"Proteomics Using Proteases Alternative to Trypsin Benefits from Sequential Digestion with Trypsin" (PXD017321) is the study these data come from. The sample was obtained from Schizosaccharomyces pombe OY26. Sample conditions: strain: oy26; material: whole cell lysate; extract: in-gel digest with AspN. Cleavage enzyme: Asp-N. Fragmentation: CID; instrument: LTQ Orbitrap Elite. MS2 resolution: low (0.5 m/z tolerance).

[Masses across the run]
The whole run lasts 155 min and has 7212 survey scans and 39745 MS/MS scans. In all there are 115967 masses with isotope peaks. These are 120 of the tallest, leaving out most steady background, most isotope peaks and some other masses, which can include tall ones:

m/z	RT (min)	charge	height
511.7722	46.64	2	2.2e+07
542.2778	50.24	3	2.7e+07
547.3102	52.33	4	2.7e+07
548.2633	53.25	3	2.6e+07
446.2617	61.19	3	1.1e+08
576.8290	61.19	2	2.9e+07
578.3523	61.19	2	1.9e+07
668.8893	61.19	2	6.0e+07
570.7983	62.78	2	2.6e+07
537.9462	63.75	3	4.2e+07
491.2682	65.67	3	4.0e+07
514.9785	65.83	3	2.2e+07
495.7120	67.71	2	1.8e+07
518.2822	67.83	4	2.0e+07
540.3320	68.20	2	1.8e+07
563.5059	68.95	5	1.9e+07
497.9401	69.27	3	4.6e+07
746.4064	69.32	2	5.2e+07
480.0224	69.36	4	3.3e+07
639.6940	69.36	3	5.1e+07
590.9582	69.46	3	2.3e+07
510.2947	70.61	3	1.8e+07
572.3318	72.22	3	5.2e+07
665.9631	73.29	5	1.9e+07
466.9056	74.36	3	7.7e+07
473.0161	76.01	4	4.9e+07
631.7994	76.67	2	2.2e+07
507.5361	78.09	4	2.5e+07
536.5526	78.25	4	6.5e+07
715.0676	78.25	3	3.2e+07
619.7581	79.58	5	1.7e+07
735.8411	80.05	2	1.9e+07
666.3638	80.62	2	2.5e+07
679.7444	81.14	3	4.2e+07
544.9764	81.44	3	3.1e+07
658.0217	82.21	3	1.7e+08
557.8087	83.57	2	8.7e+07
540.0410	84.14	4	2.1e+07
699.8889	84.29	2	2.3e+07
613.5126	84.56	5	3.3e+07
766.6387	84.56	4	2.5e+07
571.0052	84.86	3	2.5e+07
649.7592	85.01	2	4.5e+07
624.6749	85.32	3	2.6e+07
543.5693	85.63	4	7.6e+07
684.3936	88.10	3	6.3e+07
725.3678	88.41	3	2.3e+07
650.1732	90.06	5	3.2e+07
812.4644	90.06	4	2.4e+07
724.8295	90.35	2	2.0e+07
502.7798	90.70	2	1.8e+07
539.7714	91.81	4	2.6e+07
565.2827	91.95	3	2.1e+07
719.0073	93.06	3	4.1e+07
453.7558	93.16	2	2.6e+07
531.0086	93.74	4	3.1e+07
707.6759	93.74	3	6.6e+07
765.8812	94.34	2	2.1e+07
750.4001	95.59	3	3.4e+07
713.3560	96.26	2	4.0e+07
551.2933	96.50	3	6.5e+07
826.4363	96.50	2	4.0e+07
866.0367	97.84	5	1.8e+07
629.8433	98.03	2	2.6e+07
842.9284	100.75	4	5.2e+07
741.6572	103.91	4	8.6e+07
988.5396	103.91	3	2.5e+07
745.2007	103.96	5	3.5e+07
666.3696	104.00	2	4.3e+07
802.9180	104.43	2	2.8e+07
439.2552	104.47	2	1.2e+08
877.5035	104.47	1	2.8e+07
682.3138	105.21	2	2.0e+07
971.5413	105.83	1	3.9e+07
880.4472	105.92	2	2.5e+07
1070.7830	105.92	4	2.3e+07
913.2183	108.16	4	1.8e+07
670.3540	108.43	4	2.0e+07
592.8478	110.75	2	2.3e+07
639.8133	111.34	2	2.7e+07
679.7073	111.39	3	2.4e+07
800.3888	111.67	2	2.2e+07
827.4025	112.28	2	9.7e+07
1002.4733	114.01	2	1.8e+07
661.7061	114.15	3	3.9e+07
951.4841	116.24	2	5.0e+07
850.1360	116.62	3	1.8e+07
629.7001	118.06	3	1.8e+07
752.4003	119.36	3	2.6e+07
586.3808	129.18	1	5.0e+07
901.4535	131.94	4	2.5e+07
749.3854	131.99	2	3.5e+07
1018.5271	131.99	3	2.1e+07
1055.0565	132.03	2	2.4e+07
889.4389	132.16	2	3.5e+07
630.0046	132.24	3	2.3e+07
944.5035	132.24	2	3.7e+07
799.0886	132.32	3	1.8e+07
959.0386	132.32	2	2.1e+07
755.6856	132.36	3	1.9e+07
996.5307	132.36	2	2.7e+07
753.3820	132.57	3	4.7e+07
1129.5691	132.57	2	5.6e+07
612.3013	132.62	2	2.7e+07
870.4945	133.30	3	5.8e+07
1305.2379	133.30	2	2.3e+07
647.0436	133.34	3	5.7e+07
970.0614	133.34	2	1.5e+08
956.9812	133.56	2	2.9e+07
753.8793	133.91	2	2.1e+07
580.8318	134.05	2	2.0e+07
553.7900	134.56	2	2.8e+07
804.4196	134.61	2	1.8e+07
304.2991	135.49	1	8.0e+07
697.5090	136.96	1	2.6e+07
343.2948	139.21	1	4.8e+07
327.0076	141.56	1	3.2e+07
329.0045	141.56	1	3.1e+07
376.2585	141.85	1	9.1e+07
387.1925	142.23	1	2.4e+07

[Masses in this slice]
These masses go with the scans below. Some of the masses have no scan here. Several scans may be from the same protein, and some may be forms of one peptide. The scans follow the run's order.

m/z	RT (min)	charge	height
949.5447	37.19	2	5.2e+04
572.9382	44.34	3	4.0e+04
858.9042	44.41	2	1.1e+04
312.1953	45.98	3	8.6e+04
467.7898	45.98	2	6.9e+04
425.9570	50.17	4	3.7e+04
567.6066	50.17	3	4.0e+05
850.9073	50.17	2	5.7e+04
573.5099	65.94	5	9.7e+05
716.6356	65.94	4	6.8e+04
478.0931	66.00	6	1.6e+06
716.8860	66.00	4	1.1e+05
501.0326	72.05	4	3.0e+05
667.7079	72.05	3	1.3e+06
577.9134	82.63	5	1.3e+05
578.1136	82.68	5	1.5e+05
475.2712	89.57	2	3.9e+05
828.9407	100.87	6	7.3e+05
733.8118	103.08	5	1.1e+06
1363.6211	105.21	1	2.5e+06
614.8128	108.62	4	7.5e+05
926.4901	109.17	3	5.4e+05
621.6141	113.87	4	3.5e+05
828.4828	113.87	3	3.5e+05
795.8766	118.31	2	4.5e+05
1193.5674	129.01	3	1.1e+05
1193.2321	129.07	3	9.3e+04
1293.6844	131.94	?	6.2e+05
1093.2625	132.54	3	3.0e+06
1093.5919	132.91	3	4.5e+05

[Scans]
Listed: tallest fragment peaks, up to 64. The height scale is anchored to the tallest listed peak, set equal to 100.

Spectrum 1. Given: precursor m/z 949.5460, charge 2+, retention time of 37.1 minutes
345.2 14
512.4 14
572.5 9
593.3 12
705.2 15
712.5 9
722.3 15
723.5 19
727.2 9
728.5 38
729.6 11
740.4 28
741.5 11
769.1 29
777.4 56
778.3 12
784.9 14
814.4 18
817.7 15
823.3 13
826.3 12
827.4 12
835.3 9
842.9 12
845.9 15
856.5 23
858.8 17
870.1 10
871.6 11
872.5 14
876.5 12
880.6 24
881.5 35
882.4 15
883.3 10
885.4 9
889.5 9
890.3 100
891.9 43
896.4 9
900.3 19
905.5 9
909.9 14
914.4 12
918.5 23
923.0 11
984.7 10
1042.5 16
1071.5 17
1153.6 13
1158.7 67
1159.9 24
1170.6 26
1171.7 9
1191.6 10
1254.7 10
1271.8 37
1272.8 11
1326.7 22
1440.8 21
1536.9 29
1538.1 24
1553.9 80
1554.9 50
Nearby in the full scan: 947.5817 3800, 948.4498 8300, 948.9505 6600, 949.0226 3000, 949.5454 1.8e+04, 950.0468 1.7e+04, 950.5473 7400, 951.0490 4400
Suggested sequence: unassigned

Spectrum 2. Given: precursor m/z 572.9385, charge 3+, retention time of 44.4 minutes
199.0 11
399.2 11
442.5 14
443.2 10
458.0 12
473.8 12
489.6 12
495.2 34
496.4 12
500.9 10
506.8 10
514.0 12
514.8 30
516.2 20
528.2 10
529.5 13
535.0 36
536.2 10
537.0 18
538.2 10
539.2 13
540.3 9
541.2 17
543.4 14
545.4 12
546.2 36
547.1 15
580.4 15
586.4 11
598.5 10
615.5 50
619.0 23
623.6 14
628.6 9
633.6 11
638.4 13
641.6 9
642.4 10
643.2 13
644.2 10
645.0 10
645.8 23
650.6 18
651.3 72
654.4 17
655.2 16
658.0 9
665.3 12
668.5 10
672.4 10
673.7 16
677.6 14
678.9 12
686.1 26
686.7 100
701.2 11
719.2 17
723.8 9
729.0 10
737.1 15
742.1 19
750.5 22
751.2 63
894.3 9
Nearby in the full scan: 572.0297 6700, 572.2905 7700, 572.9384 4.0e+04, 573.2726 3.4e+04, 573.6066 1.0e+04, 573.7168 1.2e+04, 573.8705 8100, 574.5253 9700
Suggested sequence: DTEAAAKEQKVGM(ox)WH (very strong)
Fragment matches: 686.7 is y12²⁺ | 651.3 is y11²⁺ | 751.2 is y13²⁺ | 615.5 is y10²⁺ | 535.0 is y14³⁺ | 546.2 is y4 | 537.0 is b10²⁺ | 541.2 is b6-H2O | 547.1 is y4 M+1 | 586.4 is b11²⁺

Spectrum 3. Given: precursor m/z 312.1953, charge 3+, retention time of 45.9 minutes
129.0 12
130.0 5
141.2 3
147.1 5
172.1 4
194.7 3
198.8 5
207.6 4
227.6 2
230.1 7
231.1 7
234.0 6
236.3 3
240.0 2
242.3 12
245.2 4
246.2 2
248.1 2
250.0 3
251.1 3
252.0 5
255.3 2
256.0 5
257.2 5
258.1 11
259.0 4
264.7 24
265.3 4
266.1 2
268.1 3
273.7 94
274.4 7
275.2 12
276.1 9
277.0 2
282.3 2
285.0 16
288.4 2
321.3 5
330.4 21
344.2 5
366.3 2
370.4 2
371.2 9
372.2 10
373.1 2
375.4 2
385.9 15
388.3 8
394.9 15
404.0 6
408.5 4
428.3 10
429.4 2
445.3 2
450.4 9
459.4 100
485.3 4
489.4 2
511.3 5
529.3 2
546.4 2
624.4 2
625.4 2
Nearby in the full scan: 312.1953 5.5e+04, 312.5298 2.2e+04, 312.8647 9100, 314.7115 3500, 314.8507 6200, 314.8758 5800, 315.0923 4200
Suggested sequence: QFLGTLKK (very strong)
Fragment matches: 273.7 is y5²⁺ | 264.7 is y5-H2O²⁺ | 330.4 is y6²⁺ | 394.9 is b7²⁺ or y7-H2O²⁺ | 385.9 is b7-H2O²⁺ | 129.0 is y1-H2O | 275.2 is y2 | 258.1 is b2-H2O or y2-NH3 | 372.2 is b3-NH3 | 371.2 is b3-H2O or y3-NH3 | 388.3 is y3 | 147.1 is y1 | 245.2 is y4²⁺ | 373.1 is b3-NH3 M+1

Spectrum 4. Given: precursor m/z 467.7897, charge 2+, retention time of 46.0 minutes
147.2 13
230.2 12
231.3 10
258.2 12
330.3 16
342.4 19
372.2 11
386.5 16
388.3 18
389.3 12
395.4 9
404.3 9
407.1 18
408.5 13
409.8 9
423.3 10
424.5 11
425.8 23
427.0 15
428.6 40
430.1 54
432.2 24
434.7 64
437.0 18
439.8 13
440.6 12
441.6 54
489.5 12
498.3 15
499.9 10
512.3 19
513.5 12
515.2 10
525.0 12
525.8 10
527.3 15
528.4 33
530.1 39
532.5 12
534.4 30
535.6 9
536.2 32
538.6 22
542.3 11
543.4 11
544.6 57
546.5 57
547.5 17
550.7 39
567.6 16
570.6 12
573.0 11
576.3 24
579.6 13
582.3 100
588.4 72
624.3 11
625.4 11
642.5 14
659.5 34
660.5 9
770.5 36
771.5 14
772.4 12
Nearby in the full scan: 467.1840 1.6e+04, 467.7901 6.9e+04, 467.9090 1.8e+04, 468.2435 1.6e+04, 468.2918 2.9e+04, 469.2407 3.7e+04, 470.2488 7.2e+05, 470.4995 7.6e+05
Suggested sequence: QFLGTLKK (very strong)
Fragment matches: 546.5 is y5 | 770.5 is b7-H2O | 659.5 is y6 | 388.3 is y3 | 642.5 is b6-H2O or y6-NH3 | 147.2 is y1 | 258.2 is b2-H2O or y2-NH3 | 489.5 is y4 | 372.2 is b3-NH3

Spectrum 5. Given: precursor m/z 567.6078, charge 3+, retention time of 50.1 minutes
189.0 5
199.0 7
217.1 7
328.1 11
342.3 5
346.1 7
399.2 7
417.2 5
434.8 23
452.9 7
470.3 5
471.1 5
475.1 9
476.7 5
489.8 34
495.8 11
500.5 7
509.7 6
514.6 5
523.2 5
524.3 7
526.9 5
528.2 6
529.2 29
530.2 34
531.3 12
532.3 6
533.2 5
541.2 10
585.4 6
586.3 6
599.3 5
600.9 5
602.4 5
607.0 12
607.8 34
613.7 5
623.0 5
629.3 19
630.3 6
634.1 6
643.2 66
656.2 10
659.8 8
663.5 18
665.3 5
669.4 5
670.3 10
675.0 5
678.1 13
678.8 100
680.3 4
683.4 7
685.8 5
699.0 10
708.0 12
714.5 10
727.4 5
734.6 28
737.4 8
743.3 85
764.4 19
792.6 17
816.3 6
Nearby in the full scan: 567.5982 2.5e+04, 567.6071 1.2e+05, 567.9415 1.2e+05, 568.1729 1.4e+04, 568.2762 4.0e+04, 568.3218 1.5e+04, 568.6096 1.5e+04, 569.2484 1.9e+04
Against scan 2, the neutral mass is about 15.99 Da lighter. Shifted by that mass, divided by the ion's charge: scan 2's y4 to 530.2, y10²⁺ to 607.8, y11²⁺ to 643.2, y12²⁺ to 678.8, y13²⁺ to 743.3.
Suggested sequence: DTEAAAKEQKVGMWH (very strong)
Fragment matches: 678.8 is y12²⁺ | 743.3 is y13²⁺ | 643.2 is y11²⁺ | 530.2 is y4 | 607.8 is y10²⁺ | 764.4 is b14-H2O²⁺ | 629.3 is y5 | 531.3 is y4 M+1 | 328.1 is b3-H2O | 495.8 is y13³⁺ | 541.2 is b6-H2O | 346.1 is b3 | 217.1 is b2 | 816.3 is b8 | 630.3 is y5 M+1 | 417.2 is b4 | 189.0 is a2 | 342.3 is y2 | 680.3 is b13²⁺

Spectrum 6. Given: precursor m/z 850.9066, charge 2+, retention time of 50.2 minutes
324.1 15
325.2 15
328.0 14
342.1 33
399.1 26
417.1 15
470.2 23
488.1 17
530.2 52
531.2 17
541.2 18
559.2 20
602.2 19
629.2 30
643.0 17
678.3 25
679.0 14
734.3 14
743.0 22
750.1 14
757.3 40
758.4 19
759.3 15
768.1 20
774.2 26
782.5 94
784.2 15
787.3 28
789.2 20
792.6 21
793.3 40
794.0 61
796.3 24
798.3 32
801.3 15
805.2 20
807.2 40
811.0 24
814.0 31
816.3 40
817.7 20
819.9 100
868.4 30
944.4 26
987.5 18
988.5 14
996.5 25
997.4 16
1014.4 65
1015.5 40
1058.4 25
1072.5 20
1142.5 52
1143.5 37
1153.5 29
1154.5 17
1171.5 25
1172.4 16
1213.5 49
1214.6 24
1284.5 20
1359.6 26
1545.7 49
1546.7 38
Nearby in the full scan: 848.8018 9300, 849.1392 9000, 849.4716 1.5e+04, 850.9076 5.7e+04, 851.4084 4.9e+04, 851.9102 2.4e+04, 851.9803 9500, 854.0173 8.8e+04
Same neutral mass as scan 5, in a different charge state and at about the same time. Shared peaks include scan 5's b4, b8, y2, y4, y5, y11²⁺ and y13²⁺.
Suggested sequence: DTEAAAKEQKVGMWH (very strong)
Fragment matches: 1014.4 is y8 | 530.2 is y4 | 1142.5 is y9 | 1545.7 is b14 | 1213.5 is y10 | 793.3 is y14²⁺ | 1015.5 is y8 M+1 | 816.3 is b8 | 757.3 is y6 | 1546.7 is b14 M+1 | 1143.5 is y9 M+1 | 342.1 is y2 | 798.3 is b8-H2O | 629.2 is y5 | 868.4 is y7-NH3 | 1153.5 is b11-H2O | 944.4 is b9 | 1359.6 is b13 | 399.1 is b4-H2O | 678.3 is y12²⁺ | 1171.5 is b11 | 1214.6 is y10 M+1 | 470.2 is b5-H2O | 743.0 is y13²⁺ | 1072.5 is b10 | 1284.5 is y11 | 559.2 is b6 | 758.4 is y6 M+1 | 541.2 is b6-H2O | 643.0 is y11²⁺ | 488.1 is b5 | 1172.4 is b11 M+1 | 417.1 is b4 | 324.1 is y2-H2O | 328.0 is b3-H2O

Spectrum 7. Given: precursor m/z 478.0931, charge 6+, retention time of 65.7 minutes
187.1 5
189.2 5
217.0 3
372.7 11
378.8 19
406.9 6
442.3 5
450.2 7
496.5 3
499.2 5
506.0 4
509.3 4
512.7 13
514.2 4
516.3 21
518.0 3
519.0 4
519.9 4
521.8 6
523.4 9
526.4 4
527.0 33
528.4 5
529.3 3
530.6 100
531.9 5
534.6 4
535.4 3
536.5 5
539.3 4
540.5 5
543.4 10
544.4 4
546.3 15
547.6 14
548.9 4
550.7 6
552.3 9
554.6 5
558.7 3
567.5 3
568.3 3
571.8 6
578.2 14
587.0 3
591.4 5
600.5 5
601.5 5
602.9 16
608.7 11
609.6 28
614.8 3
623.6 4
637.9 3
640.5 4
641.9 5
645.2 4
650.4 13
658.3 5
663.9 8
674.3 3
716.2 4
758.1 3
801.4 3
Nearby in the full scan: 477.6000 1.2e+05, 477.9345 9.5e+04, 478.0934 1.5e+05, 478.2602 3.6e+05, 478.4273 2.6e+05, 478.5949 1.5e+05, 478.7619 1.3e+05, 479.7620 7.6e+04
Suggested sequence: DTASKFGHGRFQTPAEAKQFLGTLKK (strong)
Fragment matches: 602.9 is b11²⁺ | 546.3 is y5 | 650.4 is b6 | 217.0 is b2

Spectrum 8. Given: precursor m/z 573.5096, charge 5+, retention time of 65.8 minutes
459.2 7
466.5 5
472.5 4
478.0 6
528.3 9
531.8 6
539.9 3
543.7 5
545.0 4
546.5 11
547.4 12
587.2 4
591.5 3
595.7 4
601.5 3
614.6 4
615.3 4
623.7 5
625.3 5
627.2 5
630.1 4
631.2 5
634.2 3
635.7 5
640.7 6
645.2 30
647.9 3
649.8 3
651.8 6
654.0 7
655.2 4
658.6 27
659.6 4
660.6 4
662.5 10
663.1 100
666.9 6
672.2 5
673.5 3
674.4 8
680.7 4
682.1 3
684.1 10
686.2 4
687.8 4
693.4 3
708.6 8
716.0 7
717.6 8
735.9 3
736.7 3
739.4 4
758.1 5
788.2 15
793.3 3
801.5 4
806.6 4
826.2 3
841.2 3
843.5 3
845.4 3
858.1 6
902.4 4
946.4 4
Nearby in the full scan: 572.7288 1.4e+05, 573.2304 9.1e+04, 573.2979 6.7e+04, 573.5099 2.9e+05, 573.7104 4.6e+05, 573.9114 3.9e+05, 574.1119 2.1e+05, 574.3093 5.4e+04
Suggested sequence: DTASKFGHGRFQTPAEAKQFLGTLKK (strong)
Fragment matches: 546.5 is y5 | 528.3 is y5-H2O | 717.6 is b13²⁺ | 674.4 is y18³⁺ | 806.6 is y7

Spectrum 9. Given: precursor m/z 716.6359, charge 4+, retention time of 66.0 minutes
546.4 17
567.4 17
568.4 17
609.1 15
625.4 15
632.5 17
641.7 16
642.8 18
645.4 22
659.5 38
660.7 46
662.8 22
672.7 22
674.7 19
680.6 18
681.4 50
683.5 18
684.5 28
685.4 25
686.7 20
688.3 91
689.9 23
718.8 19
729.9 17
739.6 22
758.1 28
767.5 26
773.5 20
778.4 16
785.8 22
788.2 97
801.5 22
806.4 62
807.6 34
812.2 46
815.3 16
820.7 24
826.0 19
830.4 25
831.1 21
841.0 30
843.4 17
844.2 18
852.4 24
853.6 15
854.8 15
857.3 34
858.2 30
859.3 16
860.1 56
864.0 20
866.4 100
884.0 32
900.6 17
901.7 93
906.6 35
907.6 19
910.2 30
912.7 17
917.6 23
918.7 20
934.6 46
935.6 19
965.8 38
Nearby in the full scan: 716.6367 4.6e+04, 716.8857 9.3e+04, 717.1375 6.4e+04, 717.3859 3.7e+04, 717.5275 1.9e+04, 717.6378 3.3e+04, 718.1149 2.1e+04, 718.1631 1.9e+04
Suggested sequence: DTASKFGHGRFQTPAEAKQFLGTLKK (very strong)
Fragment matches: 866.4 is b16²⁺ | 901.7 is b17²⁺ | 806.4 is y7 | 934.6 is y8 | 965.8 is b18²⁺ | 659.5 is y6 | 807.6 is y7 M+1 | 801.5 is b15²⁺ | 935.6 is y8 M+1 | 546.4 is y5

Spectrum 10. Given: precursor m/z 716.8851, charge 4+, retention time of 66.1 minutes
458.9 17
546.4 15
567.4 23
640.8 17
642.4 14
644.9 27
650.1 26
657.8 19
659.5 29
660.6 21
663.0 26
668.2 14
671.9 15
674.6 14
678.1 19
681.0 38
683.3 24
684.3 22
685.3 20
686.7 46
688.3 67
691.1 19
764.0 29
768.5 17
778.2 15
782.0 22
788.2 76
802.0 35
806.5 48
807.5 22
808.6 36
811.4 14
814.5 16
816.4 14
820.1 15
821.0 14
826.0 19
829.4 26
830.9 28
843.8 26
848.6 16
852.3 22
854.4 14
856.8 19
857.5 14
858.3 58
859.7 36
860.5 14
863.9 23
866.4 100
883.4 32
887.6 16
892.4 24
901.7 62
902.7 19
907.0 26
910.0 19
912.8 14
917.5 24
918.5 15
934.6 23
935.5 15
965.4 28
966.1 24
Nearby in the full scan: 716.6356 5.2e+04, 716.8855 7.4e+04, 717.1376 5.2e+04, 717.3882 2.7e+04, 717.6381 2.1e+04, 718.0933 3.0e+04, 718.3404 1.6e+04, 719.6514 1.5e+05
Suggested sequence: DTASKFGHGRFQTPAEAKQFLGTLKK picked at isotope +1 (weak); else DTASKFGHGRFQ(deam)TPAEAKQFLGTLKK (very weak)
Fragment matches (best match): 788.2 is y21³⁺ | 901.7 is b17²⁺ | 806.5 is y7 | 686.7 is b19³⁺ | 859.7 is y23³⁺ | 883.4 is y24³⁺ or b9-H2O | 659.5 is y6 | 934.6 is y8 | 807.5 is y7 M+1 | 546.4 is y5 | 935.5 is y8 M+1

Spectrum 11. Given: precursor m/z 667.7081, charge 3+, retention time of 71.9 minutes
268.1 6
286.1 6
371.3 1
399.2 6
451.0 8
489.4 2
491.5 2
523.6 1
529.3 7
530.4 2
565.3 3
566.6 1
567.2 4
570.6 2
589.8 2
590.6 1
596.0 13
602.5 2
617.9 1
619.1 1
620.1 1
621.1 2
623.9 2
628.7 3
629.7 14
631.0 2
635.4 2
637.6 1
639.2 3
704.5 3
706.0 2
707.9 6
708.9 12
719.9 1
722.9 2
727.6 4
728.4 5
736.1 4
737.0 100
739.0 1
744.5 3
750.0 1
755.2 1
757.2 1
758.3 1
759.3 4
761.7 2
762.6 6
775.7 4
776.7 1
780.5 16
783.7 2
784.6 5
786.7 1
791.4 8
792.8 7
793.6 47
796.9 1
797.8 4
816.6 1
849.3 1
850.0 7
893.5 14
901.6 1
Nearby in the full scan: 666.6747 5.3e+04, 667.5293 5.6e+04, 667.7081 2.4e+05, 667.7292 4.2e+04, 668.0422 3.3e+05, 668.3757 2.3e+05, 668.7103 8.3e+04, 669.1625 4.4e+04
Suggested sequence: DTSLLGTGKIDRAAIVSRAG (very strong)
Fragment matches: 893.5 is y18²⁺ | 629.7 is b12²⁺ or y19³⁺ | 596.0 is y18³⁺ | 451.0 is y9²⁺ | 707.9 is y14²⁺ | 399.2 is b4-H2O | 744.5 is y8 | 602.5 is y6

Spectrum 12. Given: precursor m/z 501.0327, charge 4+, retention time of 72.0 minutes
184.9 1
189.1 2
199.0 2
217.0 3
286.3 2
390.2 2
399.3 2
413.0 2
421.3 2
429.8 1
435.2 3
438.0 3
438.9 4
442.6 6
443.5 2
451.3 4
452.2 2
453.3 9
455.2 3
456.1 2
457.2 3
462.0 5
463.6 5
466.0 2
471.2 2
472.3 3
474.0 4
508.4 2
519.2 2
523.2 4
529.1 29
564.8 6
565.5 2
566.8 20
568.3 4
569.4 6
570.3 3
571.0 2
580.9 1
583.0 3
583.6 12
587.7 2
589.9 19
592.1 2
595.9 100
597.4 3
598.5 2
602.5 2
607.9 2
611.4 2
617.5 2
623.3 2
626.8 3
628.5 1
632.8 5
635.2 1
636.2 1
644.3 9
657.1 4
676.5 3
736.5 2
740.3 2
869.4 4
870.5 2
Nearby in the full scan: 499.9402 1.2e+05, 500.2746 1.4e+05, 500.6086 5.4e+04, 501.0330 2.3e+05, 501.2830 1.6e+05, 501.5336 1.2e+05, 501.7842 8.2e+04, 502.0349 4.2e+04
Suggested sequence: DTSLLGTGKIDRAAIVSRAG (very strong)
Fragment matches: 595.9 is y18³⁺ | 529.1 is y16³⁺ | 566.8 is y17³⁺ | 589.9 is y18-H2O³⁺ | 569.4 is b6-H2O | 564.8 is y11²⁺ | 217.0 is b2 | 189.1 is a2 | 736.5 is y15²⁺ | 390.2 is y4

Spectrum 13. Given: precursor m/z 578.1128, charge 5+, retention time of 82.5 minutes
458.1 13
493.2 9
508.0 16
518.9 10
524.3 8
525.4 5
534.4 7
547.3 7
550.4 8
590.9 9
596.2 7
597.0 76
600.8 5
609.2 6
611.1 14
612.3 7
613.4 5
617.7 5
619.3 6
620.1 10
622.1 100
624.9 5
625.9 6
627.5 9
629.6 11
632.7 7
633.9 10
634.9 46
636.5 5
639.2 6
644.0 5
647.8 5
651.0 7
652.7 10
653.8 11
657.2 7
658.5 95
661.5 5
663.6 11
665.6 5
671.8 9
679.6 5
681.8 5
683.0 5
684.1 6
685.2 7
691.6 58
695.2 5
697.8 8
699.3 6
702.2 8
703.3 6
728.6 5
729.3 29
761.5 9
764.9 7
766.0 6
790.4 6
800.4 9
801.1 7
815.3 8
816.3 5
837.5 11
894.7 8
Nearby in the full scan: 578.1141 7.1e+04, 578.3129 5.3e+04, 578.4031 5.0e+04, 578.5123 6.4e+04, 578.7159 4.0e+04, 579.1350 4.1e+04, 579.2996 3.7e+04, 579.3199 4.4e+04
Suggested sequence: DC(cam)INAQLVALGMASVIPKKKTSHFEK picked at isotope +1 (weak)
Fragment matches: 658.5 is y18³⁺ | 597.0 is y16³⁺ | 800.4 is y14²⁺ | 815.3 is b7 | 894.7 is y16²⁺ | 702.2 is b6 | 816.3 is b7 M+1

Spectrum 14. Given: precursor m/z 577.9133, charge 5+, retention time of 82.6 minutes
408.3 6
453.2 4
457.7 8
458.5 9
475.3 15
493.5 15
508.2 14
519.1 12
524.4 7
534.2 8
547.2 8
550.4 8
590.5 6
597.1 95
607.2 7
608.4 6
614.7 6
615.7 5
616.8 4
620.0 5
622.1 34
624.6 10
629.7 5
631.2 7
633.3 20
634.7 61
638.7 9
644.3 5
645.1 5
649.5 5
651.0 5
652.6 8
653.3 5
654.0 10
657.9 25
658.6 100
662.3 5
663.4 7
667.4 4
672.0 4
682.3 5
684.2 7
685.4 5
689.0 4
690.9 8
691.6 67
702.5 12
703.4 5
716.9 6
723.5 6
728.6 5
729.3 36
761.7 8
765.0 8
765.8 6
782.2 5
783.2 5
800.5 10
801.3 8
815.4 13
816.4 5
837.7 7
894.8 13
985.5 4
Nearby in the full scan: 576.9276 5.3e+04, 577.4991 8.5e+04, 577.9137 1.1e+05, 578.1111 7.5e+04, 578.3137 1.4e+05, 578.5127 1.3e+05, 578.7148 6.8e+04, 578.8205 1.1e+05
Suggested sequence: DC(cam)INAQLVALGMASVIPKKKTSHFEK (strong)
Fragment matches: 597.1 is y16³⁺ | 634.7 is y17³⁺ | 475.3 is a4 | 815.4 is b7 | 894.8 is y16²⁺ | 702.5 is b6 | 800.5 is y14²⁺ | 457.7 is b8²⁺ | 765.0 is y13²⁺ | 703.4 is b6 M+1 | 816.4 is b7 M+1 | 985.5 is b9

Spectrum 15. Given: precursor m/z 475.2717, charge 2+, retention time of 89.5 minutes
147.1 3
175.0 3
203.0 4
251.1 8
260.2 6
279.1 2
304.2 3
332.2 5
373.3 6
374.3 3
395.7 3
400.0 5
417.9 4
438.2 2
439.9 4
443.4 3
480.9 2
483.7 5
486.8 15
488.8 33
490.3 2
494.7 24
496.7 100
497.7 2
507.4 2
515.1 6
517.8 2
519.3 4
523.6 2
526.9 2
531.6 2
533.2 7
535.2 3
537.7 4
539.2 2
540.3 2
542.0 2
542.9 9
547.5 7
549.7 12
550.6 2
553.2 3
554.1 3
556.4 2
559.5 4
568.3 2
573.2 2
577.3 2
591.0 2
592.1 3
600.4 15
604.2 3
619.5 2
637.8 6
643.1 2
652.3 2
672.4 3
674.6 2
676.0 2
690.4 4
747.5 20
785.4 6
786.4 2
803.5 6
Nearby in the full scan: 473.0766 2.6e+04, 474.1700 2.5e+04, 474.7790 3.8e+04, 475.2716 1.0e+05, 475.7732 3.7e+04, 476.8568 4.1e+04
Suggested sequence: DSFNILIK (very strong)
Fragment matches: 747.5 is y6 | 600.4 is y5 | 785.4 is b7-H2O | 373.3 is y3 | 260.2 is y2 | 803.5 is b7 | 332.2 is b3-H2O | 690.4 is b6 | 203.0 is b2 | 672.4 is b6-H2O | 147.1 is y1 | 175.0 is a2 | 577.3 is b5

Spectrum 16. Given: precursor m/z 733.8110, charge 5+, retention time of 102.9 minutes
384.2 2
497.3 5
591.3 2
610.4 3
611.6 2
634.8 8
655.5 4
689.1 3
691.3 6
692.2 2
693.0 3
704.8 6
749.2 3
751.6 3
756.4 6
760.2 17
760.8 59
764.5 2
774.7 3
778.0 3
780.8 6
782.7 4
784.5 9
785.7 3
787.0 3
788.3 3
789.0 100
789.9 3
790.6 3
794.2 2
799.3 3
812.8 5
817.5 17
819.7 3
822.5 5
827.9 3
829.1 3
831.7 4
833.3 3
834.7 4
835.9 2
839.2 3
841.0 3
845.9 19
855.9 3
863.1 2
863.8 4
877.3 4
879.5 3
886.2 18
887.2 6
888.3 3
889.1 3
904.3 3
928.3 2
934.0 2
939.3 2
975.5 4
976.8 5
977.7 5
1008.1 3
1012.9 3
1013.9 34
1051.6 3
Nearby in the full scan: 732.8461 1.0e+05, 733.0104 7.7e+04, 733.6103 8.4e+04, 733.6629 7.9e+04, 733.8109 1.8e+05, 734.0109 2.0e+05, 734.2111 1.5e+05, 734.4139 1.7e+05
Suggested sequence: no confident match

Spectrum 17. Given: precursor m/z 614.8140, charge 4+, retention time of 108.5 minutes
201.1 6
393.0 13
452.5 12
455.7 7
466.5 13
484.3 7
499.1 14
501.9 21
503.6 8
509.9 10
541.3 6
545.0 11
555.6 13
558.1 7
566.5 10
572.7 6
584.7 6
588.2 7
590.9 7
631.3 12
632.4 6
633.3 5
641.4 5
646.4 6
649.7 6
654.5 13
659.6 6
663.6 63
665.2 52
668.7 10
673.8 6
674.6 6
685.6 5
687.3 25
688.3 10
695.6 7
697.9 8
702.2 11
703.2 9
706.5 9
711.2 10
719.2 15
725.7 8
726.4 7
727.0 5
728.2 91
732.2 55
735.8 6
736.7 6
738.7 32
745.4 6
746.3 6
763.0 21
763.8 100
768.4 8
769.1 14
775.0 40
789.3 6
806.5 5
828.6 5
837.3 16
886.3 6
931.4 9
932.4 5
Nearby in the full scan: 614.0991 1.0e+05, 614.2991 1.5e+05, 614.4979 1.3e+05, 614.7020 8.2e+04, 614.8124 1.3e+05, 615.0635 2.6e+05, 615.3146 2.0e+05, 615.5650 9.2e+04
Suggested sequence: DQEKGEPFAEESLSLAKSLLQH (very strong)
Fragment matches: 763.8 is y14²⁺ | 728.2 is y13²⁺ | 663.6 is y12²⁺ | 665.2 is b12-H2O²⁺ | 738.7 is y20³⁺ | 687.3 is b6 | 501.9 is b9²⁺ | 837.3 is y15²⁺ | 499.1 is y9²⁺ | 555.6 is y10²⁺ | 654.5 is y12-H2O²⁺ | 466.5 is b8²⁺ | 393.0 is b7²⁺ | 566.5 is b10²⁺ | 688.3 is b6 M+1 | 931.4 is b8 | 484.3 is b4-NH3 | 558.1 is b5 | 932.4 is b8 M+1

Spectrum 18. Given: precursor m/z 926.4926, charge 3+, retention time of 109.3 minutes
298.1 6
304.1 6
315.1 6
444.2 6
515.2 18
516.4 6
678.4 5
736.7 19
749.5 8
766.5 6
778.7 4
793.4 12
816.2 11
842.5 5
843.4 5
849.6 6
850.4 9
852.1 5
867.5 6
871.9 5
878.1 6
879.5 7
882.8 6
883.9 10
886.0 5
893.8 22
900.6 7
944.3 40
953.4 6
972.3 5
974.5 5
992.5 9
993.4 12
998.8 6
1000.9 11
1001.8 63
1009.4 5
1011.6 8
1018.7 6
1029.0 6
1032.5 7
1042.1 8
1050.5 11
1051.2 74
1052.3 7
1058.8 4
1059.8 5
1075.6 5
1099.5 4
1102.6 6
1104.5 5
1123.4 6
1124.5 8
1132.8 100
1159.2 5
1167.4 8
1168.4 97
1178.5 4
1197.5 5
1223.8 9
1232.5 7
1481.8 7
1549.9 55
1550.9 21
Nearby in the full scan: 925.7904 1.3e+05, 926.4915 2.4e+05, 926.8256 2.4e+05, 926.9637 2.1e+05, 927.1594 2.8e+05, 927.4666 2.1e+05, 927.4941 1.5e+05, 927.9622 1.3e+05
Suggested sequence: (ac)-SWQAYVDTSLLGTGKIDRAAIVSRAG (strong)
Fragment matches: 736.7 is y15²⁺ | 515.2 is b4 | 993.4 is b8 | 793.4 is y16²⁺ | 1000.9 is y20²⁺ | 1050.5 is y21²⁺ | 883.9 is y25³⁺ or y18-H2O²⁺ | 992.5 is y20-H2O²⁺ or y20-NH3²⁺ | 900.6 is y9 | 444.2 is b3 | 298.1 is b2-H2O | 849.6 is y17²⁺ | 516.4 is b4 M+1 | 678.4 is b5

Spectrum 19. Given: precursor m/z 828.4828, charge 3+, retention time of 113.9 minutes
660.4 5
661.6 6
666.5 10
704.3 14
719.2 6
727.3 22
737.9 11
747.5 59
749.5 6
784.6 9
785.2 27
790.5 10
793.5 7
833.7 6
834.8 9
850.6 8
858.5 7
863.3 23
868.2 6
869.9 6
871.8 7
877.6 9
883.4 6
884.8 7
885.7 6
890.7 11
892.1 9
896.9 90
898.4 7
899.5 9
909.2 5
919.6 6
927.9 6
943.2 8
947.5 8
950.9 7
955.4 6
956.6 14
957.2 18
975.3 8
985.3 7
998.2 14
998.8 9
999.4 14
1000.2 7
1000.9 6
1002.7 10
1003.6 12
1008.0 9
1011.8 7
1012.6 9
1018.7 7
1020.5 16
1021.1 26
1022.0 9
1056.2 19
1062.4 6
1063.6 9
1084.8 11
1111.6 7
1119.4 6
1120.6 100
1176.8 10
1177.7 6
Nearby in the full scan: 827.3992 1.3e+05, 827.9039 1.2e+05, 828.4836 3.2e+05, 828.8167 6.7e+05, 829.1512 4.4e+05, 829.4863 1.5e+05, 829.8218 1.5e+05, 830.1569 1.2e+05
Suggested sequence: DEAKQFVVTRLLQRNVVIELL (very strong)
Fragment matches: 1120.6 is y19²⁺ or b19²⁺ | 747.5 is y19³⁺ or b19³⁺ | 1021.1 is y17²⁺ | 956.6 is y16²⁺ | 1084.8 is y18²⁺ | 1176.8 is b20²⁺ | 719.2 is b6 | 833.7 is y14²⁺

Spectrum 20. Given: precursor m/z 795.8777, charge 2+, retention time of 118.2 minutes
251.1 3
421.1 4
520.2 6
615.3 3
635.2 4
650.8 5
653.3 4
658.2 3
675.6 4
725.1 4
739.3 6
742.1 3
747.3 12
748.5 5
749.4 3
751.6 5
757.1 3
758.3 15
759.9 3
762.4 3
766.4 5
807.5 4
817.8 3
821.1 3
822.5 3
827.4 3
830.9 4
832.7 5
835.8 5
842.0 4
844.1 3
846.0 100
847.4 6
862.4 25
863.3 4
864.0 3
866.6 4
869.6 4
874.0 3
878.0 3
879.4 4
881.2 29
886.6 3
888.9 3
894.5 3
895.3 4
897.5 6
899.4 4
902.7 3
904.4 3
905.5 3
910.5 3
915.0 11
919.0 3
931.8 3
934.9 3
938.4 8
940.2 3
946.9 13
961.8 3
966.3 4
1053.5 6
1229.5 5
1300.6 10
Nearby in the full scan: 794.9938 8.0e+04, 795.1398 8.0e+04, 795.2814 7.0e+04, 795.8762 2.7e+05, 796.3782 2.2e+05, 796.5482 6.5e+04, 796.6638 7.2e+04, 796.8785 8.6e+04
Suggested sequence: (ac)-SQYVSSMIKYAQSG (very strong)
Fragment matches: 758.3 is b13²⁺ | 1300.6 is b11 | 938.4 is b8 | 897.5 is y8 | 1053.5 is y10-H2O | 520.2 is b4 | 766.4 is y7 | 1229.5 is b10 | 421.1 is b3 | 879.4 is y8-H2O | 653.3 is y6

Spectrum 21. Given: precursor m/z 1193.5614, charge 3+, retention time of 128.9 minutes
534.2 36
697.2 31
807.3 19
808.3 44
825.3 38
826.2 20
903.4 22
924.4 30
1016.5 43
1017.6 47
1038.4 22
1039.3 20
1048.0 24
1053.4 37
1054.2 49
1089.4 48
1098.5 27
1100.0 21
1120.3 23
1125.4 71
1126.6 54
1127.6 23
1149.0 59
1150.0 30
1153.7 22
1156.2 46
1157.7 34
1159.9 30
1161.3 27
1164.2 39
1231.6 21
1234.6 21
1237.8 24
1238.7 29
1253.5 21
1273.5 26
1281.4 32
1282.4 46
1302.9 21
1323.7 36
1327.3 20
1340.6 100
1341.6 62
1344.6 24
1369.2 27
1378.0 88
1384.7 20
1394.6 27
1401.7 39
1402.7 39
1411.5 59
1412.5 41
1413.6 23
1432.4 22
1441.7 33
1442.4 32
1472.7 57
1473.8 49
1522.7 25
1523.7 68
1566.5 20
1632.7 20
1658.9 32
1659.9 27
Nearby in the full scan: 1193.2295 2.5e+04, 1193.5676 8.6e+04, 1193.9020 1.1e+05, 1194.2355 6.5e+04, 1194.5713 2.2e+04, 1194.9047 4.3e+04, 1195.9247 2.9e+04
Suggested sequence: DTNFALKLLSQGLAWC(cam)Q(deam)GYASQSNVQYSQYH (very weak); else DTNFALKLLSQ(deam)GLAWC(cam)QGYASQSNVQYSQYH (very weak); else DTN(deam)FALKLLSQGLAWC(cam)QGYASQSNVQYSQYH (very weak); else DTNFALKLLSQGLAWC(cam)QGYASQ(deam)SNVQYSQYH (very weak)
Fragment matches (best match): 1340.6 is y11 | 1378.0 is b25²⁺ | 1125.4 is y9 | 1523.7 is b27²⁺ | 1341.6 is y11 M+1 | 1411.5 is y12 | 1472.7 is b14 | 1126.6 is y9 M+1 | 1054.2 is y17²⁺ | 1473.8 is b14 M+1 | 1089.4 is y18²⁺ | 1282.4 is y22²⁺ | 1016.5 is b9 | 1412.5 is y12 M+1 | 1401.7 is b13 | 1402.7 is b13 M+1 | 825.3 is y6 | 534.2 is y4 | 1441.7 is b26²⁺ | 1658.9 is b15 | 697.2 is y5 | 924.4 is y7 | 1238.7 is y21²⁺ | 1659.9 is b15 M+1 | 1394.6 is y12-NH3 | 1273.5 is y22-NH3²⁺ or y22-H2O²⁺ | 1120.3 is b20²⁺ | 1038.4 is y8 | 903.4 is b8 | 1253.5 is y10 | 1231.6 is b11 | 1384.7 is b13-NH3 | 826.2 is y6 M+1 | 807.3 is y6-H2O

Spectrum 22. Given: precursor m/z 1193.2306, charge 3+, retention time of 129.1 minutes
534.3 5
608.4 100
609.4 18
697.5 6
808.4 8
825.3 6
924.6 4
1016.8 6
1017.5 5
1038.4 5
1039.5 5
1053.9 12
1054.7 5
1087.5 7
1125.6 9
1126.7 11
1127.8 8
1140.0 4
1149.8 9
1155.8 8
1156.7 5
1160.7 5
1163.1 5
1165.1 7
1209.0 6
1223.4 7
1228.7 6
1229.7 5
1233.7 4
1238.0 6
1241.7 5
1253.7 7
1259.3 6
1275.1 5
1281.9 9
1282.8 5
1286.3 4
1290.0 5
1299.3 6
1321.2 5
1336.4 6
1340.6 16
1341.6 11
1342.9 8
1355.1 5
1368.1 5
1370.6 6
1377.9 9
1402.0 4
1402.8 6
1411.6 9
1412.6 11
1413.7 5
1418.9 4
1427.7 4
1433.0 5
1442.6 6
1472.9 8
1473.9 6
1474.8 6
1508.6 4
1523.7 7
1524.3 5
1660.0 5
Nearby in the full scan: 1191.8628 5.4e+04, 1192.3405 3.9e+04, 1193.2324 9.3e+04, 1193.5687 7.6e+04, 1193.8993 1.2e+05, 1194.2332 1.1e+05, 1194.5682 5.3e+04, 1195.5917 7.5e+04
Suggested sequence: DTNFALKLLSQGLAWC(cam)QGYASQSNVQYSQYH (strong)
Fragment matches: 1340.6 is y11 | 1053.9 is y17²⁺ | 1341.6 is y11 M+1 | 1281.9 is y22²⁺ | 1411.6 is y12 | 1125.6 is y9 | 1472.9 is b14 | 808.4 is y6-NH3 | 1253.7 is y10 | 1473.9 is b14 M+1 | 1016.8 is b9 | 1163.1 is b21²⁺ | 534.3 is y4 | 1402.0 is b13

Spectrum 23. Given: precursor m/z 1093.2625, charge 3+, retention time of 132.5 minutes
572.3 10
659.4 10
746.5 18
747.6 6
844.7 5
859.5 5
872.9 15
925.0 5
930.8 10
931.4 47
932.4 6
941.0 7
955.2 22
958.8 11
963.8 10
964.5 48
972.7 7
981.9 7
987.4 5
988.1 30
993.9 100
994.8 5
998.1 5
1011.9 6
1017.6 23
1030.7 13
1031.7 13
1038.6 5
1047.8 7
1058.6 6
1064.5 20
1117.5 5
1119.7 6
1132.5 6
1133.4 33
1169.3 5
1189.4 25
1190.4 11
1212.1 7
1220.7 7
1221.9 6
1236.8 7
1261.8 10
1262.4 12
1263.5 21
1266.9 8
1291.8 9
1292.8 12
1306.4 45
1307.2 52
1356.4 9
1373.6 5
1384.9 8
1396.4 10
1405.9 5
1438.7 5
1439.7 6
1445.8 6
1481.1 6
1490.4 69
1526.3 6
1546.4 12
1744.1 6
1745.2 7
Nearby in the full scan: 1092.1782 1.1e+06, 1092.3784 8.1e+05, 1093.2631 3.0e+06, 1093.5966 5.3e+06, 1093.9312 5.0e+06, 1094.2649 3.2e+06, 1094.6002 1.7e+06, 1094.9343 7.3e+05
Suggested sequence: DLAPNGVSFLGNVLHPAGNIATFLLSSGLGRVA (strong)
Fragment matches: 993.9 is b20²⁺ or y30³⁺ | 1306.4 is y26²⁺ | 1189.4 is y24²⁺ | 1017.6 is y31³⁺ | 746.5 is y8 | 872.9 is y18²⁺ | 1030.7 is b31³⁺ | 572.3 is y6 | 659.4 is y7 | 1291.8 is y13 | 1266.9 is b25²⁺ | 1745.2 is y18 M+1 | 972.7 is y10 | 1220.7 is y12 | 941.0 is y19²⁺ | 1744.1 is y18 | 1221.9 is y12 M+1 | 747.6 is y8 M+1 | 1119.7 is y11 | 1438.7 is b29²⁺ | 859.5 is y9

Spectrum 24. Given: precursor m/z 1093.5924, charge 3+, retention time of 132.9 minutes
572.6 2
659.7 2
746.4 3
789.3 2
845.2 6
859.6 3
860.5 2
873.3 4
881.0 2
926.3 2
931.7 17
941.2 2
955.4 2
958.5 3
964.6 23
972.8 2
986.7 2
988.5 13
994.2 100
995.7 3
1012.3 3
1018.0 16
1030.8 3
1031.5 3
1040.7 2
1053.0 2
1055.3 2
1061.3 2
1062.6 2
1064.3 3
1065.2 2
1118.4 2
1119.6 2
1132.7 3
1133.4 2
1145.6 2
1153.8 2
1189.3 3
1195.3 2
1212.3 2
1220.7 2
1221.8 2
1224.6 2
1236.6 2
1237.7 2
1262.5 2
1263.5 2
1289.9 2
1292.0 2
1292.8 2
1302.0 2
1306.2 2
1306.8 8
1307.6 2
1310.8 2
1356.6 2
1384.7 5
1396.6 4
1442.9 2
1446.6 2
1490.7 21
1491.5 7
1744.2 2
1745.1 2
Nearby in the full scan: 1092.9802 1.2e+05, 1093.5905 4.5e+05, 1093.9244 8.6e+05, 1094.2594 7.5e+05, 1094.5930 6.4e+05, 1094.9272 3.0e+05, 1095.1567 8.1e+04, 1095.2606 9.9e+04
Suggested sequence: DLAPN(deam)GVSFLGNVLHPAGNIATFLLSSGLGRVA (very weak); else DLAPNGVSFLGNVLHPAGN(deam)IATFLLSSGLGRVA (very weak); else DLAPNGVSFLGN(deam)VLHPAGNIATFLLSSGLGRVA (very weak)
Fragment matches (best match): 994.2 is y30³⁺ | 1490.7 is y30²⁺ | 1018.0 is y31³⁺ | 988.5 is y20-H2O²⁺ or y30-NH3³⁺ | 1189.3 is y24²⁺ | 859.6 is y9 | 746.4 is y8 | 1132.7 is y23²⁺ | 1119.6 is y11 | 881.0 is b18²⁺ | 1306.2 is y26²⁺ | 860.5 is y9 M+1

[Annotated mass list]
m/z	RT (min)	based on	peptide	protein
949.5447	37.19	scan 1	unassigned	-
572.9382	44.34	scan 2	DTEAAAKEQKVGM(ox)WH	snd1
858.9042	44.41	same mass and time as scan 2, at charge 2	DTEAAAKEQKVGM(ox)WH	snd1
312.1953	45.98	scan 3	QFLGTLKK	rpl301 (or a close relative)
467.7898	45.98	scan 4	QFLGTLKK	rpl301 (or a close relative)
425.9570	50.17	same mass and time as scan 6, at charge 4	DTEAAAKEQKVGMWH	snd1
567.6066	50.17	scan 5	DTEAAAKEQKVGMWH	snd1
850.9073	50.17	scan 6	DTEAAAKEQKVGMWH	snd1
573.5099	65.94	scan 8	DTASKFGHGRFQTPAEAKQFLGTLKK	rpl301 (or a close relative)
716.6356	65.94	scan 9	DTASKFGHGRFQTPAEAKQFLGTLKK	rpl301 (or a close relative)
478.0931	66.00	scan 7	DTASKFGHGRFQTPAEAKQFLGTLKK	rpl301 (or a close relative)
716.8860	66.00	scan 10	DTASKFGHGRFQTPAEAKQFLGTLKK picked at isotope +1 (uncertain)	rpl301 (or a close relative), if the peptide is right
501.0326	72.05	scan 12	DTSLLGTGKIDRAAIVSRAG	cdc3
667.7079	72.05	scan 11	DTSLLGTGKIDRAAIVSRAG	cdc3
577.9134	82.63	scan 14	DC(cam)INAQLVALGMASVIPKKKTSHFEK	snd1
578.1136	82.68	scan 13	DC(cam)INAQLVALGMASVIPKKKTSHFEK picked at isotope +1 (uncertain)	snd1, if the peptide is right
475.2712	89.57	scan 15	DSFNILIK	snd1
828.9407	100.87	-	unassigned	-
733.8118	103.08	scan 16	unassigned	-
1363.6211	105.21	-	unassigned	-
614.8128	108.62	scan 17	DQEKGEPFAEESLSLAKSLLQH	snd1
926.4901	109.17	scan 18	(ac)-SWQAYVDTSLLGTGKIDRAAIVSRAG	cdc3
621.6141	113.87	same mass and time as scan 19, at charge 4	DEAKQFVVTRLLQRNVVIELL	snd1
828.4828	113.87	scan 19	DEAKQFVVTRLLQRNVVIELL	snd1
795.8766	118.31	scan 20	(ac)-SQYVSSMIKYAQSG	snd1
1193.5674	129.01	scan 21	DTNFALKLLSQGLAWC(cam)Q(deam)GYASQSNVQYSQYH (only a guess)	snd1, if the peptide is right
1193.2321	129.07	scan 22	DTNFALKLLSQGLAWC(cam)QGYASQSNVQYSQYH	snd1
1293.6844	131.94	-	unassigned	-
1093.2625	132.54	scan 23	DLAPNGVSFLGNVLHPAGNIATFLLSSGLGRVA	snd1
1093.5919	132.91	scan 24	DLAPN(deam)GVSFLGNVLHPAGNIATFLLSSGLGRVA (only a guess)	snd1, if the peptide is right

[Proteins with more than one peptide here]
- Scans 2, 5, 6, 14, 15, 17, 19, 20, 22 and 23: 8 peptides of Staphylococcal nuclease domain-containing protein 1 (snd1, Q9Y7U7). These scans cover residues 2-23, 227-280, 535-556, 580-625 and 820-845 of its 878 residues. Scans 13, 21 and 24 may belong here too.
- Scans 3, 4, 7, 8 and 9: 2 peptides of Large ribosomal subunit protein uL3A (rpl301, P40372). These scans cover residues 360-385 of its 388 residues. Each could also come from a close relative. Scan 10 may belong here too.
- Scans 11, 12 and 18: 2 peptides of Profilin (cdc3, P39825). These scans cover residues 2-27 of its 127 residues.